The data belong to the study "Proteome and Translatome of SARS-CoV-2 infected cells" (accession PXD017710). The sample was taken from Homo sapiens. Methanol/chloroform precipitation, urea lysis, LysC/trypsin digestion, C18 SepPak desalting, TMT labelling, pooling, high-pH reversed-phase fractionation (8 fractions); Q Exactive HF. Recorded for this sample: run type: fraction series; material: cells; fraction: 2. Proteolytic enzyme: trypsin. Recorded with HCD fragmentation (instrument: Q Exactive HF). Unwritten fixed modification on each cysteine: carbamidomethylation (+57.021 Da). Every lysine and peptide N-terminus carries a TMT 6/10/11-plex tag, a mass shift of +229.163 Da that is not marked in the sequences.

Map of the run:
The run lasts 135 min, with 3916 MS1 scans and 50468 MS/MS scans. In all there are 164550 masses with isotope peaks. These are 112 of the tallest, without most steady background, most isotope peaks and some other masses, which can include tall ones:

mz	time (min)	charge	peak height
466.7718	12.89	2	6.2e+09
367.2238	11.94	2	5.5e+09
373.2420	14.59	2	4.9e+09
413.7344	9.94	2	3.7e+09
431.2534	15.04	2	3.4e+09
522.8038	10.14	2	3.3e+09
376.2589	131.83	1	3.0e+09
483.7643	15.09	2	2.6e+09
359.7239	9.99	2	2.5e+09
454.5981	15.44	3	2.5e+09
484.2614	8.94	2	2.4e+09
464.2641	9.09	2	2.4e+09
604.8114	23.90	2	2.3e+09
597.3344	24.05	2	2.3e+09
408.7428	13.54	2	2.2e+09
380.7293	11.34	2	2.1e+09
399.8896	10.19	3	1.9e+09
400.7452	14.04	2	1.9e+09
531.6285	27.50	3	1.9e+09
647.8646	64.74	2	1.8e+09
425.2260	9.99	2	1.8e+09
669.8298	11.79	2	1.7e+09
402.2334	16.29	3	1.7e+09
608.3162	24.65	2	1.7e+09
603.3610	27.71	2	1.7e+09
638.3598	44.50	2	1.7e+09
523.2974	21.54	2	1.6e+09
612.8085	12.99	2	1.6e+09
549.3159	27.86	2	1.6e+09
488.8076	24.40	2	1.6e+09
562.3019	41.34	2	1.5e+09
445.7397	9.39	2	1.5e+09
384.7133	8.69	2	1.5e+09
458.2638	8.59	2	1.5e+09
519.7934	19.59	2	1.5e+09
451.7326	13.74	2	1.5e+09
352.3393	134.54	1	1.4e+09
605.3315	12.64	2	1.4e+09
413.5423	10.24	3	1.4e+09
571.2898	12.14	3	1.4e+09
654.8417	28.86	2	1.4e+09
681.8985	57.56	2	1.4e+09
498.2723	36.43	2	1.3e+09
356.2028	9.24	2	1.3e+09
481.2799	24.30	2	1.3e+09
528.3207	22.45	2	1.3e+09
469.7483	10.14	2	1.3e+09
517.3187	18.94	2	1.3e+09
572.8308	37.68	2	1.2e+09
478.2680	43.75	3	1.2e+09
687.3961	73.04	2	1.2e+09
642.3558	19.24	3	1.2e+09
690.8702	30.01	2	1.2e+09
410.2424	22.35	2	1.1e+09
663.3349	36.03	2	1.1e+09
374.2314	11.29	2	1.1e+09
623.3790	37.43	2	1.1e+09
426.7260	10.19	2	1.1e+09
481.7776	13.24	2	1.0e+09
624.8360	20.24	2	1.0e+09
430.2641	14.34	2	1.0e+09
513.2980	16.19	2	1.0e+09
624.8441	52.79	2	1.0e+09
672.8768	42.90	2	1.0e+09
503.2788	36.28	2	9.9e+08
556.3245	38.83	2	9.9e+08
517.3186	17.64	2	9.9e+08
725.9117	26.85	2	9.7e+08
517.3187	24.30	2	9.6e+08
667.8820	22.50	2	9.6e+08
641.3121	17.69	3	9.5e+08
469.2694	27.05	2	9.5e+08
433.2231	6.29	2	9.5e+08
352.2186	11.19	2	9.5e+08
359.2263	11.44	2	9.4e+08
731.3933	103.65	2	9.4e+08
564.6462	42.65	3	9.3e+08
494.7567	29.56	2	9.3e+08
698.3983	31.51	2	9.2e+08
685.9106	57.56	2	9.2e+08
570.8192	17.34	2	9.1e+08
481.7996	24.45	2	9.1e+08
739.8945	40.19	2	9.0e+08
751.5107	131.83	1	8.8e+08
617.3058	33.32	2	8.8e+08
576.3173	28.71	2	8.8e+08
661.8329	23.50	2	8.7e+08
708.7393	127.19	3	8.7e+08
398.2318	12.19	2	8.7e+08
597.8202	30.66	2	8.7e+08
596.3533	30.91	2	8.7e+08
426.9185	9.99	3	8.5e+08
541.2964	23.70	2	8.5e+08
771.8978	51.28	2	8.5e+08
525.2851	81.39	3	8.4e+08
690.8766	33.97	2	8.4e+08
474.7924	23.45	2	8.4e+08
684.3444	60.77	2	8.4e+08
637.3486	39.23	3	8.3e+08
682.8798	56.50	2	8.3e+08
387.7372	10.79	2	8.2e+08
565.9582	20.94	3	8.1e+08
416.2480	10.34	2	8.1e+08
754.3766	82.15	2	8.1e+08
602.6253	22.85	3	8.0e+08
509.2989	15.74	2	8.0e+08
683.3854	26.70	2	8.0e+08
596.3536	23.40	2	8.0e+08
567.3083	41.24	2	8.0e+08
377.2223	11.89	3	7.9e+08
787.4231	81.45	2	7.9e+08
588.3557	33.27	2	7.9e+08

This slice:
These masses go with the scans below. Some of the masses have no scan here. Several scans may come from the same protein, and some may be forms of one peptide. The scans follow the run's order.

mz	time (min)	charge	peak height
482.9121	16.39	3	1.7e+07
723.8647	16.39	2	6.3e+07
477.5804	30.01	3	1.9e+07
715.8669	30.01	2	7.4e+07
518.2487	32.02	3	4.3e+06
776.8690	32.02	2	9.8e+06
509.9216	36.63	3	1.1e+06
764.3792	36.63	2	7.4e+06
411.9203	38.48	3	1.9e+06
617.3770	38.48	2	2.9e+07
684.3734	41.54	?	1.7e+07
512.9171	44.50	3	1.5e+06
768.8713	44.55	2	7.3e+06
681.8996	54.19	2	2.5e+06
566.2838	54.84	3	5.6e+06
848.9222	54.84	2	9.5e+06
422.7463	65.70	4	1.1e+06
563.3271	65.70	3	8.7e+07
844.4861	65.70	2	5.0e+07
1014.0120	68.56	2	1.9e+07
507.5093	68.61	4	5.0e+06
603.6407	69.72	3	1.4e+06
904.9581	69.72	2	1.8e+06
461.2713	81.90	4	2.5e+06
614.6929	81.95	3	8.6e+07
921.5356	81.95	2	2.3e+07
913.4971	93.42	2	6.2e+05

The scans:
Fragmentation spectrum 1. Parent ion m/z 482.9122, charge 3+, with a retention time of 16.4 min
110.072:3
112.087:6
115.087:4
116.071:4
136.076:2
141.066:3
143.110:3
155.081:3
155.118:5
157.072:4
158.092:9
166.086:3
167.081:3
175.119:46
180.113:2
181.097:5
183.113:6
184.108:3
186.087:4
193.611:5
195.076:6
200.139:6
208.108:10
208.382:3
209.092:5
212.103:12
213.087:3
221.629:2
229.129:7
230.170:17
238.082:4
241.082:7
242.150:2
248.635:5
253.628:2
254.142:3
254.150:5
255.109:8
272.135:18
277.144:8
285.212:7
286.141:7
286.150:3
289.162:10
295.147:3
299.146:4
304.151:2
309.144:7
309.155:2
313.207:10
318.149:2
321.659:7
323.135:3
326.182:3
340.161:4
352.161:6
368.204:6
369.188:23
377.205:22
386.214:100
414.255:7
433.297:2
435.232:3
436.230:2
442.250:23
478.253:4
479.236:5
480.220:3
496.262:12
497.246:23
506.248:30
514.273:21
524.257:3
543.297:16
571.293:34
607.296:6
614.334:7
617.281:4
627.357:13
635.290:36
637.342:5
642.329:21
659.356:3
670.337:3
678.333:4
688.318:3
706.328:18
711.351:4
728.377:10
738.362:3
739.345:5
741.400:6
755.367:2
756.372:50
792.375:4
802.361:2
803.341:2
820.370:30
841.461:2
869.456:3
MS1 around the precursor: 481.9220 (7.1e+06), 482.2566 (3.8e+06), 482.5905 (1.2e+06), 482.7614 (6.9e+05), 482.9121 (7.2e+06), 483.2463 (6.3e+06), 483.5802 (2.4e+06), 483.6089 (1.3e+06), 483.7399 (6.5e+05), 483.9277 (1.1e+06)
Sequence: M(+15.99)EEANIQPNR
How sure: 0.99
Alternative assignments: -
From: Leucine-rich PPR motif-containing protein, mitochondrial (LRPPRC, P42704)
Peak assignments:
175.119: y1
289.162: y2
386.214: y3
193.611: y3^2
514.273: y4
627.357: y5
741.400: y6
377.205: b1
506.248: b2
635.290: b3
706.328: b4
820.370: b5
158.092: y1-NH3
272.135: y2-NH3
368.204: y3-H2O
369.188: y3-NH3
496.262: y4-H2O
497.246: y4-NH3
442.250: b2-CH4SO
571.293: b3-CH4SO
617.281: b3-H2O
642.329: b4-CH4SO
688.318: b4-H2O
756.372: b5-CH4SO
802.361: b5-H2O
803.341: b5-NH3
869.456: b6-CH4SO
478.253: a2
607.296: a3
678.333: a4
792.375: a5
184.108: int. PN-CO
186.087: int. AN
212.103: int. PN
242.150: int. IQ
340.161: int. QPN
112.087: Imm-R-NH3
230.170: tag ion

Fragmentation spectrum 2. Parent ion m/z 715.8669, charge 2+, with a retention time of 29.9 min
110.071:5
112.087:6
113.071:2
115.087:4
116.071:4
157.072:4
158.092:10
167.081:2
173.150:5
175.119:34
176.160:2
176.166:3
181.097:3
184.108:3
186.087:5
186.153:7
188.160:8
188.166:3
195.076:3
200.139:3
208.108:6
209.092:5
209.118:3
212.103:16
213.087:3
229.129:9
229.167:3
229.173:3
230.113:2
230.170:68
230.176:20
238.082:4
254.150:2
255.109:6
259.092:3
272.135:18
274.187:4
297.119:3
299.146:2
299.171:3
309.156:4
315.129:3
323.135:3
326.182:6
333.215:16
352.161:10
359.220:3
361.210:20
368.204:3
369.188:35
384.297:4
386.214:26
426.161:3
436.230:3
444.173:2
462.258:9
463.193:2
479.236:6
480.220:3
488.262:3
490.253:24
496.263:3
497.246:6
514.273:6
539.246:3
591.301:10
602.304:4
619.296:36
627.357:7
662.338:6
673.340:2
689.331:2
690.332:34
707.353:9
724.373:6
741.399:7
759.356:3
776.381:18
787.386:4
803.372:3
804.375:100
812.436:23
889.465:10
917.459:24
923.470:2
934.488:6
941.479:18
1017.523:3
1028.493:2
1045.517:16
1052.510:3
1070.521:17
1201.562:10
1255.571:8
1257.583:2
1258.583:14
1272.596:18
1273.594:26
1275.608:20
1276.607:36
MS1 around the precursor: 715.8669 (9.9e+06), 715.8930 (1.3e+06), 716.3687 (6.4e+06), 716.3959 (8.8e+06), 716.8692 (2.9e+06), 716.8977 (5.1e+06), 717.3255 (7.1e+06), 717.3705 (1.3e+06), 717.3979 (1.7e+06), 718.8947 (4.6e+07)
Against scan 1, the neutral mass is about 16.00 Da lighter. Recurring here: that scan's y1, y3, y4, y5 and y6. Shifted by that mass: that scan's b1 to 361.210, b2 to 490.253, b3 to 619.296, b4 to 690.332, b5 to 804.375.
Sequence: MEEANIQPNR
How sure: 0.99
Alternative assignments: -
From: Leucine-rich PPR motif-containing protein, mitochondrial (LRPPRC, P42704)
Peak assignments:
175.119: y1
386.214: y3
514.273: y4
627.357: y5
741.399: y6
812.436: y7
941.479: y8
1070.521: y9
361.210: b1
490.253: b2
619.296: b3
690.332: b4
804.375: b5
917.459: b6
1045.517: b7
158.092: y1-NH3
272.135: y2-NH3
368.204: y3-H2O
369.188: y3-NH3
496.263: y4-H2O
497.246: y4-NH3
724.373: y6-NH3
923.470: y8-H2O
1052.510: y9-H2O
1028.493: b7-NH3
333.215: a1
462.258: a2
591.301: a3
662.338: a4
776.381: a5
889.465: a6
1017.523: a7
707.353: prec-NH3^2
184.108: int. PN-CO
186.087: int. AN
212.103: int. PN
259.092: int. EE
297.119: int. EAN-H2O
299.171: int. ANI
315.129: int. EAN
444.173: int. EEAN
112.087: Imm-R-NH3
230.170: tag ion

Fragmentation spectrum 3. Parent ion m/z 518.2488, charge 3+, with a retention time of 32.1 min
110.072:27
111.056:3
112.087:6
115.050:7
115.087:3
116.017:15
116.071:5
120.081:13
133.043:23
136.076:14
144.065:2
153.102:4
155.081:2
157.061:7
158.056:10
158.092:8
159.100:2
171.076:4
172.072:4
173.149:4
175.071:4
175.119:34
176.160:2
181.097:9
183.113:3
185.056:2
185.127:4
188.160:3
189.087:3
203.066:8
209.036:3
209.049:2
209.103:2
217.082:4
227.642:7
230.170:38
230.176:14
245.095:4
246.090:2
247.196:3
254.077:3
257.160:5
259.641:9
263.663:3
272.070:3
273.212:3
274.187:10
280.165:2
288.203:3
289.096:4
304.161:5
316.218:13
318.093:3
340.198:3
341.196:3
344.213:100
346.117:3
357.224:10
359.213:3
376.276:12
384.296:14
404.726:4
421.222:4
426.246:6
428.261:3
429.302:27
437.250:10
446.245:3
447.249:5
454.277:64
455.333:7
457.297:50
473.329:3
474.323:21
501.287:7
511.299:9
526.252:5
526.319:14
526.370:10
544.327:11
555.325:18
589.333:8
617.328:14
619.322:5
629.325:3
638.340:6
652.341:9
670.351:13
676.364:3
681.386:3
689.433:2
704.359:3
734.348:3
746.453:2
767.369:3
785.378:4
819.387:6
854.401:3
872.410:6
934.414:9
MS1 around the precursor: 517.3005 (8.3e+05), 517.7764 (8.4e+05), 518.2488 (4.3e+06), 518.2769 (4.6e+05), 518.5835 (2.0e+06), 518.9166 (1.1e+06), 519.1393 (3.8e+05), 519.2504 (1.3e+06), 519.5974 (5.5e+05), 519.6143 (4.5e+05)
Sequence: NLCSDDTPM(+15.99)VR
How sure: 0.99
Alternative assignments: -
From: Serine/threonine-protein phosphatase 2A 65 kDa regulatory subunit A alpha isoform (PPP2R1A, P30153)
Peak assignments:
175.119: y1
274.187: y2
421.222: y3
259.641: y4^2
619.322: y5
734.348: y6
344.213: b1
457.297: b2
617.328: b3
704.359: b4
819.387: b5
934.414: b6
158.092: y1-NH3
257.160: y2-NH3
357.224: y3-CH4SO
454.277: y4-CH4SO
227.642: y4-CH4SO^2
555.325: y5-CH4SO
670.351: y6-CH4SO
785.378: y7-CH4SO
872.410: y8-CH4SO
316.218: a1
429.302: a2
589.333: a3
676.364: a4
318.093: int. SDD
112.087: Imm-R-NH3
133.043: Imm-C(cam)
230.170: tag ion

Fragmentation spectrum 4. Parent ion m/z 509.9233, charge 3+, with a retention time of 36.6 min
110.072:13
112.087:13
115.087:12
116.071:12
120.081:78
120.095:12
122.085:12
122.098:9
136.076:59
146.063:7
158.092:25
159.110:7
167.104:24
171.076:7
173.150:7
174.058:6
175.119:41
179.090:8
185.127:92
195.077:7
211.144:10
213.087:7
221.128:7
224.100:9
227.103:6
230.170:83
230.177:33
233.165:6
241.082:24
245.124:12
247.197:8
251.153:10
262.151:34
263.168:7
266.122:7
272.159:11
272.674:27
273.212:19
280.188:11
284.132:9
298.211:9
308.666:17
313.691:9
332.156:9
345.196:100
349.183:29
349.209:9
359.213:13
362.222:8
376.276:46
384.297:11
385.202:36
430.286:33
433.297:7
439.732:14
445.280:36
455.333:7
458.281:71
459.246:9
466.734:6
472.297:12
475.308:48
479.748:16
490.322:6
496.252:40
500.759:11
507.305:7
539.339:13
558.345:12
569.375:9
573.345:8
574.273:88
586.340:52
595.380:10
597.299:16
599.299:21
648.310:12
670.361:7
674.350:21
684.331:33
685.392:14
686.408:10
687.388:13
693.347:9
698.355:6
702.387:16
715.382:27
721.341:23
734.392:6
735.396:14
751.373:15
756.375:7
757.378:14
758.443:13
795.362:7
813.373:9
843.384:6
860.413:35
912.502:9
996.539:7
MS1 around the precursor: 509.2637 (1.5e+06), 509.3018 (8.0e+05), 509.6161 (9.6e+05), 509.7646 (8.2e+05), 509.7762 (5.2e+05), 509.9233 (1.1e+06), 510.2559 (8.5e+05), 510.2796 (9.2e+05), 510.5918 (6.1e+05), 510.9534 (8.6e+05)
Sequence: DIQEESTFSSR
How sure: 0.99
Alternative assignments: -
From: Leucine-rich PPR motif-containing protein, mitochondrial (LRPPRC, P42704)
Peak assignments:
175.119: y1
262.151: y2
349.183: y3
496.252: y4
597.299: y5
684.331: y6
813.373: y7
345.196: b1
458.281: b2
586.340: b3
715.382: b4
158.092: y1-NH3
245.124: y2-NH3
332.156: y3-NH3
795.362: y7-H2O
698.355: b4-NH3
430.286: a2
558.345: a3
687.388: a4
112.087: Imm-R-NH3
120.081: Imm-F
230.170: tag ion

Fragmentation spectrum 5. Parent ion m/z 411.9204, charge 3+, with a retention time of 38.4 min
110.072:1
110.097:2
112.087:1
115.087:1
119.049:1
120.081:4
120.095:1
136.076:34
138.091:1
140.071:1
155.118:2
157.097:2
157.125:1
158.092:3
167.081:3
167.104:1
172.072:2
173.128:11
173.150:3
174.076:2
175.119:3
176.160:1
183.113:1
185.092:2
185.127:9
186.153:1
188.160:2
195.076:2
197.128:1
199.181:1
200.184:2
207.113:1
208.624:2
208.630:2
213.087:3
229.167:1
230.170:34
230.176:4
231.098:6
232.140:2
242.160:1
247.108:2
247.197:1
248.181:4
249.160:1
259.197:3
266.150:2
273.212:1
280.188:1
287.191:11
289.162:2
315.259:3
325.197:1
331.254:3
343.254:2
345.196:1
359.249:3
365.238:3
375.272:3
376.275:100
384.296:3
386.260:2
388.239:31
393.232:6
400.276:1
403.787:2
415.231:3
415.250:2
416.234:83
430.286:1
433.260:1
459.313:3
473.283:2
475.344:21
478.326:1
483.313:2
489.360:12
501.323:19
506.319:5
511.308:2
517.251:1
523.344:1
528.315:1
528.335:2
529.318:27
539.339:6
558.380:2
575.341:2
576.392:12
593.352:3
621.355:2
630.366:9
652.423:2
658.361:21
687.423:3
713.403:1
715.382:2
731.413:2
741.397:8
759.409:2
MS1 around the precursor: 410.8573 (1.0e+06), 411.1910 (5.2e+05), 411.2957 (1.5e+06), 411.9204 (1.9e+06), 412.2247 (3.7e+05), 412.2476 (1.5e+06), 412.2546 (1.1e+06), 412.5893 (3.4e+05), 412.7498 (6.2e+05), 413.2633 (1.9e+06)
Sequence: GEIETVK
How sure: 0.99
Alternative assignments: -
From: Leucine-rich PPR motif-containing protein, mitochondrial (LRPPRC, P42704)
Peak assignments:
376.275: y1
475.344: y2
576.392: y3
287.191: b1
416.234: b2
529.318: b3
658.361: b4
759.409: b5
359.249: y1-NH3
558.380: y3-H2O
280.188: y3-NH3^2
687.423: y4-H2O
511.308: b3-H2O
741.397: b5-H2O
259.197: a1
388.239: a2
501.323: a3
630.366: a4
731.413: a5
213.087: int. ET-H2O
231.098: int. ET
230.170: tag ion

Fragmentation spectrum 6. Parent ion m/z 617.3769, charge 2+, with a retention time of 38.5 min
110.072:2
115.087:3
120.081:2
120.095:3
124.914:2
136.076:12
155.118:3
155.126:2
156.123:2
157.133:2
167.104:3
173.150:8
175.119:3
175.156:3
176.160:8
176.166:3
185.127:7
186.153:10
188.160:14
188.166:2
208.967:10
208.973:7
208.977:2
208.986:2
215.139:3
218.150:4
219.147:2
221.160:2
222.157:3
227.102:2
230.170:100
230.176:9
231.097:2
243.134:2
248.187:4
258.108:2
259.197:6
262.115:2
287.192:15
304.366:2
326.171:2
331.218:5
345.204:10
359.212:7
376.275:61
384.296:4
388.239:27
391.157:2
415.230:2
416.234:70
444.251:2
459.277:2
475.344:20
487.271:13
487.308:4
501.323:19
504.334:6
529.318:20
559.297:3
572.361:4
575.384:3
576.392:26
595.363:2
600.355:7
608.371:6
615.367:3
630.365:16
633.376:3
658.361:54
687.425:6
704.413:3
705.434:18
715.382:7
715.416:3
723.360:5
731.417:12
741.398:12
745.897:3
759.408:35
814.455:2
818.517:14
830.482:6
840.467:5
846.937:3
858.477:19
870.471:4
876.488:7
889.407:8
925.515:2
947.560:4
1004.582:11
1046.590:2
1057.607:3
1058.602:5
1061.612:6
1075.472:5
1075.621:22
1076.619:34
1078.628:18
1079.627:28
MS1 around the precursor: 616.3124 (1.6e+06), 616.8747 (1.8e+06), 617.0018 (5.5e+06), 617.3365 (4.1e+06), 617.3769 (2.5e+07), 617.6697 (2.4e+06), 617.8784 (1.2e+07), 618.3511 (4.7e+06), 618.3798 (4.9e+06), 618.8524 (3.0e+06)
Same neutral mass as scan 5, in a different charge state and at about the same time. Recurring here: that scan's b1, b2, b3, b4, b5, y1, y2 and y3.
Sequence: GEIETVK
How sure: 0.99
Alternative assignments: -
From: Leucine-rich PPR motif-containing protein, mitochondrial (LRPPRC, P42704)
Peak assignments:
376.275: y1
475.344: y2
576.392: y3
705.434: y4
818.517: y5
947.560: y6
287.192: b1
416.234: b2
529.318: b3
658.361: b4
759.408: b5
858.477: b6
687.425: y4-H2O
741.398: b5-H2O
840.467: b6-H2O
259.197: a1
388.239: a2
501.323: a3
630.365: a4
731.417: a5
830.482: a6
608.371: prec-H2O^2
215.139: int. EI-CO
231.097: int. ET
243.134: int. EI
230.170: tag ion

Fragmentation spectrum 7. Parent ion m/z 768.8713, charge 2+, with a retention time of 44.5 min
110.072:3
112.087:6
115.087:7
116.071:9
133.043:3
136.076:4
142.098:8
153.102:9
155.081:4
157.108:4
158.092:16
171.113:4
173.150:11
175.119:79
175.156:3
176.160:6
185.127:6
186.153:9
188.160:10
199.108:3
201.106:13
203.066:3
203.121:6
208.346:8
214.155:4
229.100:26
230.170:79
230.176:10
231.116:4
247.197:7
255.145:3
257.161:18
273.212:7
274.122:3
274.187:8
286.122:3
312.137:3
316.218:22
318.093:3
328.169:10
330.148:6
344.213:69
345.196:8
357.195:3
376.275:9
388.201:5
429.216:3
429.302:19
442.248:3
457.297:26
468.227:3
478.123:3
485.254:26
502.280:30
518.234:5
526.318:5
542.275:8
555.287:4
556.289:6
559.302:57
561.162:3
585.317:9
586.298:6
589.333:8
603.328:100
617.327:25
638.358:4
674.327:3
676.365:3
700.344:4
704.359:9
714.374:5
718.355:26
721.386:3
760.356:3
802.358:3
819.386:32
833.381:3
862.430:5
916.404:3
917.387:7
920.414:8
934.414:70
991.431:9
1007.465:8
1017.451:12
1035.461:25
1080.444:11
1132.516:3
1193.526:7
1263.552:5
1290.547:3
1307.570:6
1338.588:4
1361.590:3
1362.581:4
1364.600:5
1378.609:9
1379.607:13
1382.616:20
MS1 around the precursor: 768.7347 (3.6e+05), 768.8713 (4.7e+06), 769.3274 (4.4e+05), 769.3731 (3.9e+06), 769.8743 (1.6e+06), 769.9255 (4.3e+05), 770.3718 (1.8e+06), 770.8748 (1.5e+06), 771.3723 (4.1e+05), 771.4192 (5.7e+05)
Against scan 3, this peptide measures about 16.00 Da lighter. The peaks in common include that scan's b1, b2, b3, b4, b5, b6, y1 and y2. Moved by the same mass: scan 3's y5 to 603.328, y6 to 718.355.
Sequence: NLCSDDTPMVR
How sure: 0.99
Alternative assignments: -
From: Serine/threonine-protein phosphatase 2A 65 kDa regulatory subunit A alpha isoform (PPP2R1A, P30153)
Peak assignments:
175.119: y1
274.187: y2
502.280: y4
603.328: y5
718.355: y6
833.381: y7
920.414: y8
1080.444: y9
1193.526: y10
344.213: b1
457.297: b2
617.327: b3
704.359: b4
819.386: b5
934.414: b6
1035.461: b7
1132.516: b8
1263.552: b9
157.108: y1-H2O
158.092: y1-NH3
257.161: y2-NH3
388.201: y3-NH3
485.254: y4-NH3
585.317: y5-H2O
586.298: y5-NH3
700.344: y6-H2O
802.358: b5-NH3
916.404: b6-H2O
917.387: b6-NH3
1017.451: b7-H2O
316.218: a1
429.302: a2
589.333: a3
676.365: a4
1007.465: a7
760.356: prec-NH3^2
171.113: int. TP-CO
199.108: int. TP
201.106: int. PM-CO
203.066: int. SD
203.121: int. MV-CO
229.100: int. PM
231.116: int. MV
274.122: int. LC
312.137: int. TPM-H2O
318.093: int. SDD
328.169: int. PMV
330.148: int. TPM
429.216: int. TPMV
478.123: int. CSDD
112.087: Imm-R-NH3
133.043: Imm-C(cam)
230.170: tag ion

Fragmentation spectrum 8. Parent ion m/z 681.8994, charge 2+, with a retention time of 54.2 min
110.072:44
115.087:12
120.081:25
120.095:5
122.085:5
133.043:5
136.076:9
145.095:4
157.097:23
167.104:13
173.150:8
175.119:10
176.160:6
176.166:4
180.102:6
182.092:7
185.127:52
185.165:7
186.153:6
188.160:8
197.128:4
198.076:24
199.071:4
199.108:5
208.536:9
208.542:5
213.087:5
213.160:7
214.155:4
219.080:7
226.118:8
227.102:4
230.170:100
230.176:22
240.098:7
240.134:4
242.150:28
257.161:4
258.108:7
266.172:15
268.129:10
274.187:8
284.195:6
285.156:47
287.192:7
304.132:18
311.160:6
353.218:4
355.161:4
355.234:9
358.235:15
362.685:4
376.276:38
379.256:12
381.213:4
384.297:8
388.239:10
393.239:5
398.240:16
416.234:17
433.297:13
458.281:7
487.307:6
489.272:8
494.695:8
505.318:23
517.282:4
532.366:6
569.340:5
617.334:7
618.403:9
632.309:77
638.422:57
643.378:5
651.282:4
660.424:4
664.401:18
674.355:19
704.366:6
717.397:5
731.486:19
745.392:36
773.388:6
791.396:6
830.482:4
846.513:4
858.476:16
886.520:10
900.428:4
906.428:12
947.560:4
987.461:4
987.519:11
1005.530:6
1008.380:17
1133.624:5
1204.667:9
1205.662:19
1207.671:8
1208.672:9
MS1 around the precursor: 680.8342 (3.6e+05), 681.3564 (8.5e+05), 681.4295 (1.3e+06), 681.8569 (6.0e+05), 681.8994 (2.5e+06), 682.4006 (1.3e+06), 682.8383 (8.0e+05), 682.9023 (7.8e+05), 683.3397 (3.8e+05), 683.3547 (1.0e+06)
Sequence: GETDLIQ(+0.98)K
How sure: 0.99
Alternative assignments: -
From: Leucine-rich PPR motif-containing protein, mitochondrial (LRPPRC, P42704)
Peak assignments:
376.276: y1
505.318: y2
618.403: y3
731.486: y4
846.513: y5
947.560: y6
287.192: b1
416.234: b2
517.282: b3
632.309: b4
745.392: b5
858.476: b6
987.519: b7
487.307: y2-H2O
388.239: a2
717.397: a5
830.482: a6
230.170: tag ion

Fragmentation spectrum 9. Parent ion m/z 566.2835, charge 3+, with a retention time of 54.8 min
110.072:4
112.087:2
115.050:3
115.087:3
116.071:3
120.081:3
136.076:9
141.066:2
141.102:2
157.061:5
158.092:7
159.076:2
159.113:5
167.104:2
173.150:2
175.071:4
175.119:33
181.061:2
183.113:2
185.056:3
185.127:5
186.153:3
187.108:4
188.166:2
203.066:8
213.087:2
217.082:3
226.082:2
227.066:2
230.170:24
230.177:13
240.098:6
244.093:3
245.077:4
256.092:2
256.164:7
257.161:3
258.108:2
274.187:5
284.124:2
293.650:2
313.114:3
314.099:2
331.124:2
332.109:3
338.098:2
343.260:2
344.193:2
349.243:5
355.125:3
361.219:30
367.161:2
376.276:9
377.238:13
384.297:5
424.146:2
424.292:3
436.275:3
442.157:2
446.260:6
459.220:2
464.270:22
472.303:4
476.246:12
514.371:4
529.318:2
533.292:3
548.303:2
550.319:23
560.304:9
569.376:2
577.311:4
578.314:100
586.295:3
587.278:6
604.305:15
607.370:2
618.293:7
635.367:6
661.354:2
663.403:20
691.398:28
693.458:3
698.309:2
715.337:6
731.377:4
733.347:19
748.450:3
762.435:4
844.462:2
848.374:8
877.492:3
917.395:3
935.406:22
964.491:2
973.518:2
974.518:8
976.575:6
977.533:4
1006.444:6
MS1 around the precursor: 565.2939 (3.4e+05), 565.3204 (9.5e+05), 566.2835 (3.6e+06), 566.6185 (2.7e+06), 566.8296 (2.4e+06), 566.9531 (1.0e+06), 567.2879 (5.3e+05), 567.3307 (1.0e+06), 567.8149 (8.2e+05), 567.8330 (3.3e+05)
Sequence: FSNLASDEQDSVR
How sure: 0.99
Alternative assignments: -
From: Serine/threonine-protein phosphatase 2A 65 kDa regulatory subunit A alpha isoform (PPP2R1A, P30153)
Peak assignments:
175.119: y1
274.187: y2
361.219: y3
476.246: y4
604.305: y5
733.347: y6
848.374: y7
935.406: y8
1006.444: y9
377.238: b1
464.270: b2
578.314: b3
691.398: b4
762.435: b5
964.491: b7
158.092: y1-NH3
257.161: y2-NH3
344.193: y3-NH3
459.220: y4-NH3
586.295: y5-H2O
587.278: y5-NH3
293.650: y5-H2O^2
715.337: y6-H2O
917.395: y8-H2O
446.260: b2-H2O
560.304: b3-H2O
349.243: a1
436.275: a2
550.319: a3
663.403: a4
141.066: int. AS-H2O
159.076: int. AS
159.113: int. SV-CO
175.071: int. SD-CO
185.056: int. SD-H2O
185.127: int. LA
187.108: int. SV
203.066: int. SD
217.082: int. DE-CO
227.066: int. DE-H2O
240.098: int. EQ-H2O
244.093: int. QD
245.077: int. DE
258.108: int. EQ
313.114: int. QDS-H2O
314.099: int. SDE-H2O
331.124: int. QDS
332.109: int. SDE
112.087: Imm-R-NH3
120.081: Imm-F
230.170: tag ion

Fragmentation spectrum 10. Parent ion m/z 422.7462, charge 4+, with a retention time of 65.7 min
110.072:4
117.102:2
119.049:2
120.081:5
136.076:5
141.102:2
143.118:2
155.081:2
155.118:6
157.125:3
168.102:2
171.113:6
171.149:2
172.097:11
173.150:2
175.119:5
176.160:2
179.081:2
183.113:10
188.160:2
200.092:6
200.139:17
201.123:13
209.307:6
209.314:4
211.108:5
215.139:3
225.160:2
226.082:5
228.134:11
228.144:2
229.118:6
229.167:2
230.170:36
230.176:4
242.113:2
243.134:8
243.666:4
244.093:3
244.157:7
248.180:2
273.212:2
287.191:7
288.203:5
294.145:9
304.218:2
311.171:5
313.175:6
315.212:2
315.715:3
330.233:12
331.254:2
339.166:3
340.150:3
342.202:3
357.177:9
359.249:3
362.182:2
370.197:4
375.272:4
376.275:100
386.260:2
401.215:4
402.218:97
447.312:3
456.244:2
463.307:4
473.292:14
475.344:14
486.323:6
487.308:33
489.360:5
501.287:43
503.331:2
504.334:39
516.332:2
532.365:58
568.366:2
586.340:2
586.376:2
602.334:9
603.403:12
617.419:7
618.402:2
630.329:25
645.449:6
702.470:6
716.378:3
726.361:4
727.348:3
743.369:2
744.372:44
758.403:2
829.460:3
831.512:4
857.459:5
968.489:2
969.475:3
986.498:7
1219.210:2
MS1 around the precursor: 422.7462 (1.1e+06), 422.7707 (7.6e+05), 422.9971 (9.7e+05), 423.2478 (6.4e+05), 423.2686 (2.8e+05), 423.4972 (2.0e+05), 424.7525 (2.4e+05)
Sequence: GDVENIEVVQK
How sure: 0.99
Alternative assignments: -
From: Leucine-rich PPR motif-containing protein, mitochondrial (LRPPRC, P42704)
Peak assignments:
376.275: y1
504.334: y2
603.403: y3
702.470: y4
831.512: y5
287.191: b1
402.218: b2
501.287: b3
630.329: b4
744.372: b5
857.459: b6
986.498: b7
359.249: y1-NH3
486.323: y2-H2O
487.308: y2-NH3
244.157: y2-NH3^2
586.376: y3-NH3
726.361: b5-H2O
727.348: b5-NH3
968.489: b7-H2O
969.475: b7-NH3
473.292: a3
602.334: a4
716.378: a5
829.460: a6
200.139: int. NI-CO
201.123: int. VE-CO
211.108: int. VE-H2O
215.139: int. IE-CO
226.082: int. EN-H2O
228.134: int. NI
229.118: int. VE
243.134: int. IE
244.093: int. EN
339.166: int. ENI-H2O
342.202: int. IEV
357.177: int. ENI
456.244: int. VENI
230.170: tag ion

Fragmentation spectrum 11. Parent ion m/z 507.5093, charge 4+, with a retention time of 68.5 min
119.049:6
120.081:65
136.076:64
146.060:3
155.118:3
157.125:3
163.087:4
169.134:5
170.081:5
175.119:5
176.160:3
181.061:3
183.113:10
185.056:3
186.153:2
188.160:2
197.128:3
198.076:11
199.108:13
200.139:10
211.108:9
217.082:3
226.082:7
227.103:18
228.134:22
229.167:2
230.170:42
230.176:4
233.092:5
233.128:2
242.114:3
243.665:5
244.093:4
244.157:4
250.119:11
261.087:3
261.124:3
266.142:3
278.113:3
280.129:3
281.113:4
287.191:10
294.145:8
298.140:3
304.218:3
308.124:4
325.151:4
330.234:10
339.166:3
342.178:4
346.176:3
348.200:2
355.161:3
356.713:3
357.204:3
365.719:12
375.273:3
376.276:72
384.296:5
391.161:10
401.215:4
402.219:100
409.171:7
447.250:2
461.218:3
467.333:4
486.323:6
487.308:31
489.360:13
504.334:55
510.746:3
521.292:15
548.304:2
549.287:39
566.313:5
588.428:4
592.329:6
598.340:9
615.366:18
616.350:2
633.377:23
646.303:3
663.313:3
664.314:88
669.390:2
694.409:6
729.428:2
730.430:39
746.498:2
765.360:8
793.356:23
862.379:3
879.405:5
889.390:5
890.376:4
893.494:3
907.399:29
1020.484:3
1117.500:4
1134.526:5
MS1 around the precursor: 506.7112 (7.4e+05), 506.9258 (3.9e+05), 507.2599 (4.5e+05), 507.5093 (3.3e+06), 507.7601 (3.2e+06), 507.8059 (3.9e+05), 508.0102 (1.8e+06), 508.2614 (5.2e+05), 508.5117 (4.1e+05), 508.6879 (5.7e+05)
Sequence: GDFDENLNYPEQK
How sure: 0.99
Alternative assignments: -
From: Vacuolar protein sorting-associated protein 29 (VPS29, Q9UBQ0)
Peak assignments:
376.276: y1
504.334: y2
633.377: y3
730.430: y4
365.719: y4^2
893.494: y5
447.250: y5^2
287.191: b1
402.219: b2
549.287: b3
664.314: b4
793.356: b5
907.399: b6
1020.484: b7
1134.526: b8
486.323: y2-H2O
487.308: y2-NH3
244.157: y2-NH3^2
615.366: y3-H2O
616.350: y3-NH3
356.713: y4-H2O^2
357.204: y4-NH3^2
646.303: b4-H2O
889.390: b6-H2O
890.376: b6-NH3
1117.500: b8-NH3
521.292: a3
765.360: a5
879.405: a6
199.108: int. PE-CO
200.139: int. NL-CO
226.082: int. EN-H2O
227.103: int. PE
228.134: int. NL
233.128: int. YP-CO
244.093: int. EN
250.119: int. NY-CO
261.124: int. YP
278.113: int. NY
342.178: int. NLN
355.161: int. PEQ
120.081: Imm-F
136.076: Imm-Y
230.170: tag ion

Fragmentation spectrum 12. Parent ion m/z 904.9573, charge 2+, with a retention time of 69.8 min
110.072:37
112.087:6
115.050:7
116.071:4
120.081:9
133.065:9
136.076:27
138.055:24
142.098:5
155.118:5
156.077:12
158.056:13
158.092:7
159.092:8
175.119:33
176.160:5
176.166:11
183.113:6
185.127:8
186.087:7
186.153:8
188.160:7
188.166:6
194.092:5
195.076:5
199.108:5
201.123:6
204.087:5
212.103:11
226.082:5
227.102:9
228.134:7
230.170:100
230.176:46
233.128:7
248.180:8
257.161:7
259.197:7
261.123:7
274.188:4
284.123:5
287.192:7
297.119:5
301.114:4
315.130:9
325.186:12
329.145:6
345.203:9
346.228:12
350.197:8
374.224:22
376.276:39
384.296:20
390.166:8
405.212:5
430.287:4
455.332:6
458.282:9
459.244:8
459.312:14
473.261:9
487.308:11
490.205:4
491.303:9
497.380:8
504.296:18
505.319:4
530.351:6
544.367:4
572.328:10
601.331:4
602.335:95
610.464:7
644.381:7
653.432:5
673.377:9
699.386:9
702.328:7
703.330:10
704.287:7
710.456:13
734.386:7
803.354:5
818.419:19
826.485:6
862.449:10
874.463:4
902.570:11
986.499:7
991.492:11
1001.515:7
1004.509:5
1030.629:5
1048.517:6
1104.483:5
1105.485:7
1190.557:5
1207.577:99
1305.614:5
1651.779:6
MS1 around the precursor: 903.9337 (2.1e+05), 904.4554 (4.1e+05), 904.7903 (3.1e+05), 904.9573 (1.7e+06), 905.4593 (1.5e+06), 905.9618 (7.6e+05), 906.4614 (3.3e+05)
Sequence: GSLDPYEGQEVMVR
How sure: 0.99
Alternative assignments: -
From: Platelet-activating factor acetylhydrolase 2, cytoplasmic (PAFAH2, Q99487)
Peak assignments:
175.119: y1
274.188: y2
504.296: y4
818.419: y7
1207.577: y10
287.192: b1
374.224: b2
487.308: b3
602.335: b4
699.386: b5
862.449: b6
991.492: b7
1048.517: b8
1305.614: b10
158.092: y1-NH3
257.161: y2-NH3
1190.557: y10-NH3
259.197: a1
346.228: a2
459.312: a3
297.119: int. EGQ-H2O
315.130: int. EGQ
390.166: int. PYE
704.287: int. PYEGQE
112.087: Imm-R-NH3
136.076: Imm-Y
230.170: tag ion

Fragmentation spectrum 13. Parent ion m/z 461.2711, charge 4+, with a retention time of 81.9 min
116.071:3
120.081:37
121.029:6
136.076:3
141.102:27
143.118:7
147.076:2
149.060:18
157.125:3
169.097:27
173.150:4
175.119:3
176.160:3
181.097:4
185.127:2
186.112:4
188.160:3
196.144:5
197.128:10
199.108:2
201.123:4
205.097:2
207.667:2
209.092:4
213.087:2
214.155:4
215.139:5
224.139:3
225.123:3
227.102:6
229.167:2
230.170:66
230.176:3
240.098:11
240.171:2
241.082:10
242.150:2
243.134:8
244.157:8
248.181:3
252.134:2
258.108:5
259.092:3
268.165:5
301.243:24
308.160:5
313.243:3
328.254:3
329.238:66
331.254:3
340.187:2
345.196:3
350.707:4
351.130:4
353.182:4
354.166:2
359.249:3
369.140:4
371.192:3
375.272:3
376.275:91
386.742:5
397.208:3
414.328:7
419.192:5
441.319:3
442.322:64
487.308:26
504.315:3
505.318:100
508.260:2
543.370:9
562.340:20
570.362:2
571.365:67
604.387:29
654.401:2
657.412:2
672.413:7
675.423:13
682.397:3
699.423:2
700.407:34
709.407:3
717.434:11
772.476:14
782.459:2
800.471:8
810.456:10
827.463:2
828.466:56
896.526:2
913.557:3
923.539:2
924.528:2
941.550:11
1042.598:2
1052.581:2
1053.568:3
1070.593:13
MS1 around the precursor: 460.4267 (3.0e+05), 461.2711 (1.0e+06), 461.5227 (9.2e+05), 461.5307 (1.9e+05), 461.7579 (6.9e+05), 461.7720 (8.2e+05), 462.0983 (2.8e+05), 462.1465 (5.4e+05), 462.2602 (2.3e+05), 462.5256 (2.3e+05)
Sequence: VIEEQLEPAVEK
How sure: 0.99
Alternative assignments: -
From: Leucine-rich PPR motif-containing protein, mitochondrial (LRPPRC, P42704)
Peak assignments:
376.275: y1
505.318: y2
604.387: y3
675.423: y4
772.476: y5
386.742: y5^2
329.238: b1
442.322: b2
571.365: b3
700.407: b4
828.466: b5
941.550: b6
1070.593: b7
359.249: y1-NH3
487.308: y2-H2O
244.157: y2-H2O^2
657.412: y4-H2O
682.397: b4-H2O
810.456: b5-H2O
923.539: b6-H2O
924.528: b6-NH3
1052.581: b7-H2O
1053.568: b7-NH3
301.243: a1
414.328: a2
543.370: a3
672.413: a4
800.471: a5
913.557: a6
1042.598: a7
141.102: int. PA-CO
169.097: int. PA
199.108: int. EP-CO
209.092: int. EP-H2O
214.155: int. QL-CO
215.139: int. IE-CO
225.123: int. IE-H2O
227.102: int. EP
240.098: int. EQ-H2O
241.082: int. EE-H2O
242.150: int. QL
243.134: int. IE
258.108: int. EQ
259.092: int. EE
268.165: int. PAV
340.187: int. LEP
353.182: int. EQL-H2O
371.192: int. EQL
397.208: int. EPAV
230.170: tag ion

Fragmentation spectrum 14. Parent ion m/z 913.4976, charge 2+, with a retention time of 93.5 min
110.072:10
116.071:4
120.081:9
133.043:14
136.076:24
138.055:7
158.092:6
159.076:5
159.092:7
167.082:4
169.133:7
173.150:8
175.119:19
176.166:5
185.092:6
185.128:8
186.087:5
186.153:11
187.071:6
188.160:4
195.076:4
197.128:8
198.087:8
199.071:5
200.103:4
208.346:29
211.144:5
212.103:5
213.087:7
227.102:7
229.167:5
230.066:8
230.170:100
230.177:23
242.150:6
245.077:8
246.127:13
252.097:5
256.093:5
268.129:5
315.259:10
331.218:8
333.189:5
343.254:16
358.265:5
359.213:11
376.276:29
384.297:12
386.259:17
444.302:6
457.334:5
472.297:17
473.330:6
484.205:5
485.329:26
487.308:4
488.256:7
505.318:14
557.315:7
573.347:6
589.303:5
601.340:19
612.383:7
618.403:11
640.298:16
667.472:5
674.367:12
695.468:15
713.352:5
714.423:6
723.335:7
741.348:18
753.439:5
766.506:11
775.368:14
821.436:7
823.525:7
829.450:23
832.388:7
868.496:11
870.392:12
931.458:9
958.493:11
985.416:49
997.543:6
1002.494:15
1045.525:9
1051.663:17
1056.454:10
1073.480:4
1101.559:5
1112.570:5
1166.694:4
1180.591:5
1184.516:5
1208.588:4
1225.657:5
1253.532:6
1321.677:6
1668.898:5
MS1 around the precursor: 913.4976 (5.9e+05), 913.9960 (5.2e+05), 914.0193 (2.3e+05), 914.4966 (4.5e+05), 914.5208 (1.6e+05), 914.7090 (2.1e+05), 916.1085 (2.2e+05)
Sequence: LEELDESYIEK
How sure: 0.99
Alternative assignments: -
From: Exportin-6 (XPO6, Q96QU8)
Peak assignments:
376.276: y1
505.318: y2
618.403: y3
868.496: y5
997.543: y6
1112.570: y7
1225.657: y8
343.254: b1
472.297: b2
601.340: b3
714.423: b4
829.450: b5
958.493: b6
1045.525: b7
1208.588: b8
1321.677: b9
358.265: y1-H2O
487.308: y2-H2O
315.259: a1
444.302: a2
573.347: a3
1180.591: a8
136.076: Imm-Y
230.170: tag ion

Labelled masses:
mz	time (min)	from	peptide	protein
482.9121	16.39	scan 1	M(+15.99)EEANIQPNR	LRPPRC
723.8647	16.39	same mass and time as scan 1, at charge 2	M(+15.99)EEANIQPNR	LRPPRC
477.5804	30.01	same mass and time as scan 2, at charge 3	MEEANIQPNR	LRPPRC
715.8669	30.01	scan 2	MEEANIQPNR	LRPPRC
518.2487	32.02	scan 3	NLCSDDTPM(+15.99)VR	PPP2R1A
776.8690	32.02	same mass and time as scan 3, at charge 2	NLCSDDTPM(+15.99)VR	PPP2R1A
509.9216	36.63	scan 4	DIQEESTFSSR	LRPPRC
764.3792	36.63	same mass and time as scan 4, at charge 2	DIQEESTFSSR	LRPPRC
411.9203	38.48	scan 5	GEIETVK	LRPPRC
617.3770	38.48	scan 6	GEIETVK	LRPPRC
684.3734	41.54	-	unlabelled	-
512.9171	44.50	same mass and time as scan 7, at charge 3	NLCSDDTPMVR	PPP2R1A
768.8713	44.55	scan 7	NLCSDDTPMVR	PPP2R1A
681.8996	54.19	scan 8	GETDLIQ(+0.98)K	LRPPRC
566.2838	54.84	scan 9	FSNLASDEQDSVR	PPP2R1A
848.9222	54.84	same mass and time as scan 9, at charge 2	FSNLASDEQDSVR	PPP2R1A
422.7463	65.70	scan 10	GDVENIEVVQK	LRPPRC
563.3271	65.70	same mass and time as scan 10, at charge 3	GDVENIEVVQK	LRPPRC
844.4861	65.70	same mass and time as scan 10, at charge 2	GDVENIEVVQK	LRPPRC
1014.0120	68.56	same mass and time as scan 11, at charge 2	GDFDENLNYPEQK	VPS29
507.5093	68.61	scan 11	GDFDENLNYPEQK	VPS29
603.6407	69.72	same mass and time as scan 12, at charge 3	GSLDPYEGQEVMVR	PAFAH2
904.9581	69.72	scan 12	GSLDPYEGQEVMVR	PAFAH2
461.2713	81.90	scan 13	VIEEQLEPAVEK	LRPPRC
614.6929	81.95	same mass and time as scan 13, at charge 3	VIEEQLEPAVEK	LRPPRC
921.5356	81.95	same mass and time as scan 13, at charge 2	VIEEQLEPAVEK	LRPPRC
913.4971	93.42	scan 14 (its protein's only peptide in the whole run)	LEELDESYIEK	XPO6 (rests on one peptide)

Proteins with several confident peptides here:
- Scans 1, 2, 4, 5, 6, 8, 10 and 13: 6 peptides of Leucine-rich PPR motif-containing protein, mitochondrial (LRPPRC, P42704). These scans cover residues 67-77, 188-197, 800-806, 869-876, 1153-1163 and 1225-1236 of its 1394 residues.
- Scans 3, 7 and 9: 2 peptides of Serine/threonine-protein phosphatase 2A 65 kDa regulatory subunit A alpha isoform (PPP2R1A, P30153). These scans cover residues 172-182 and 209-221 of its 589 residues.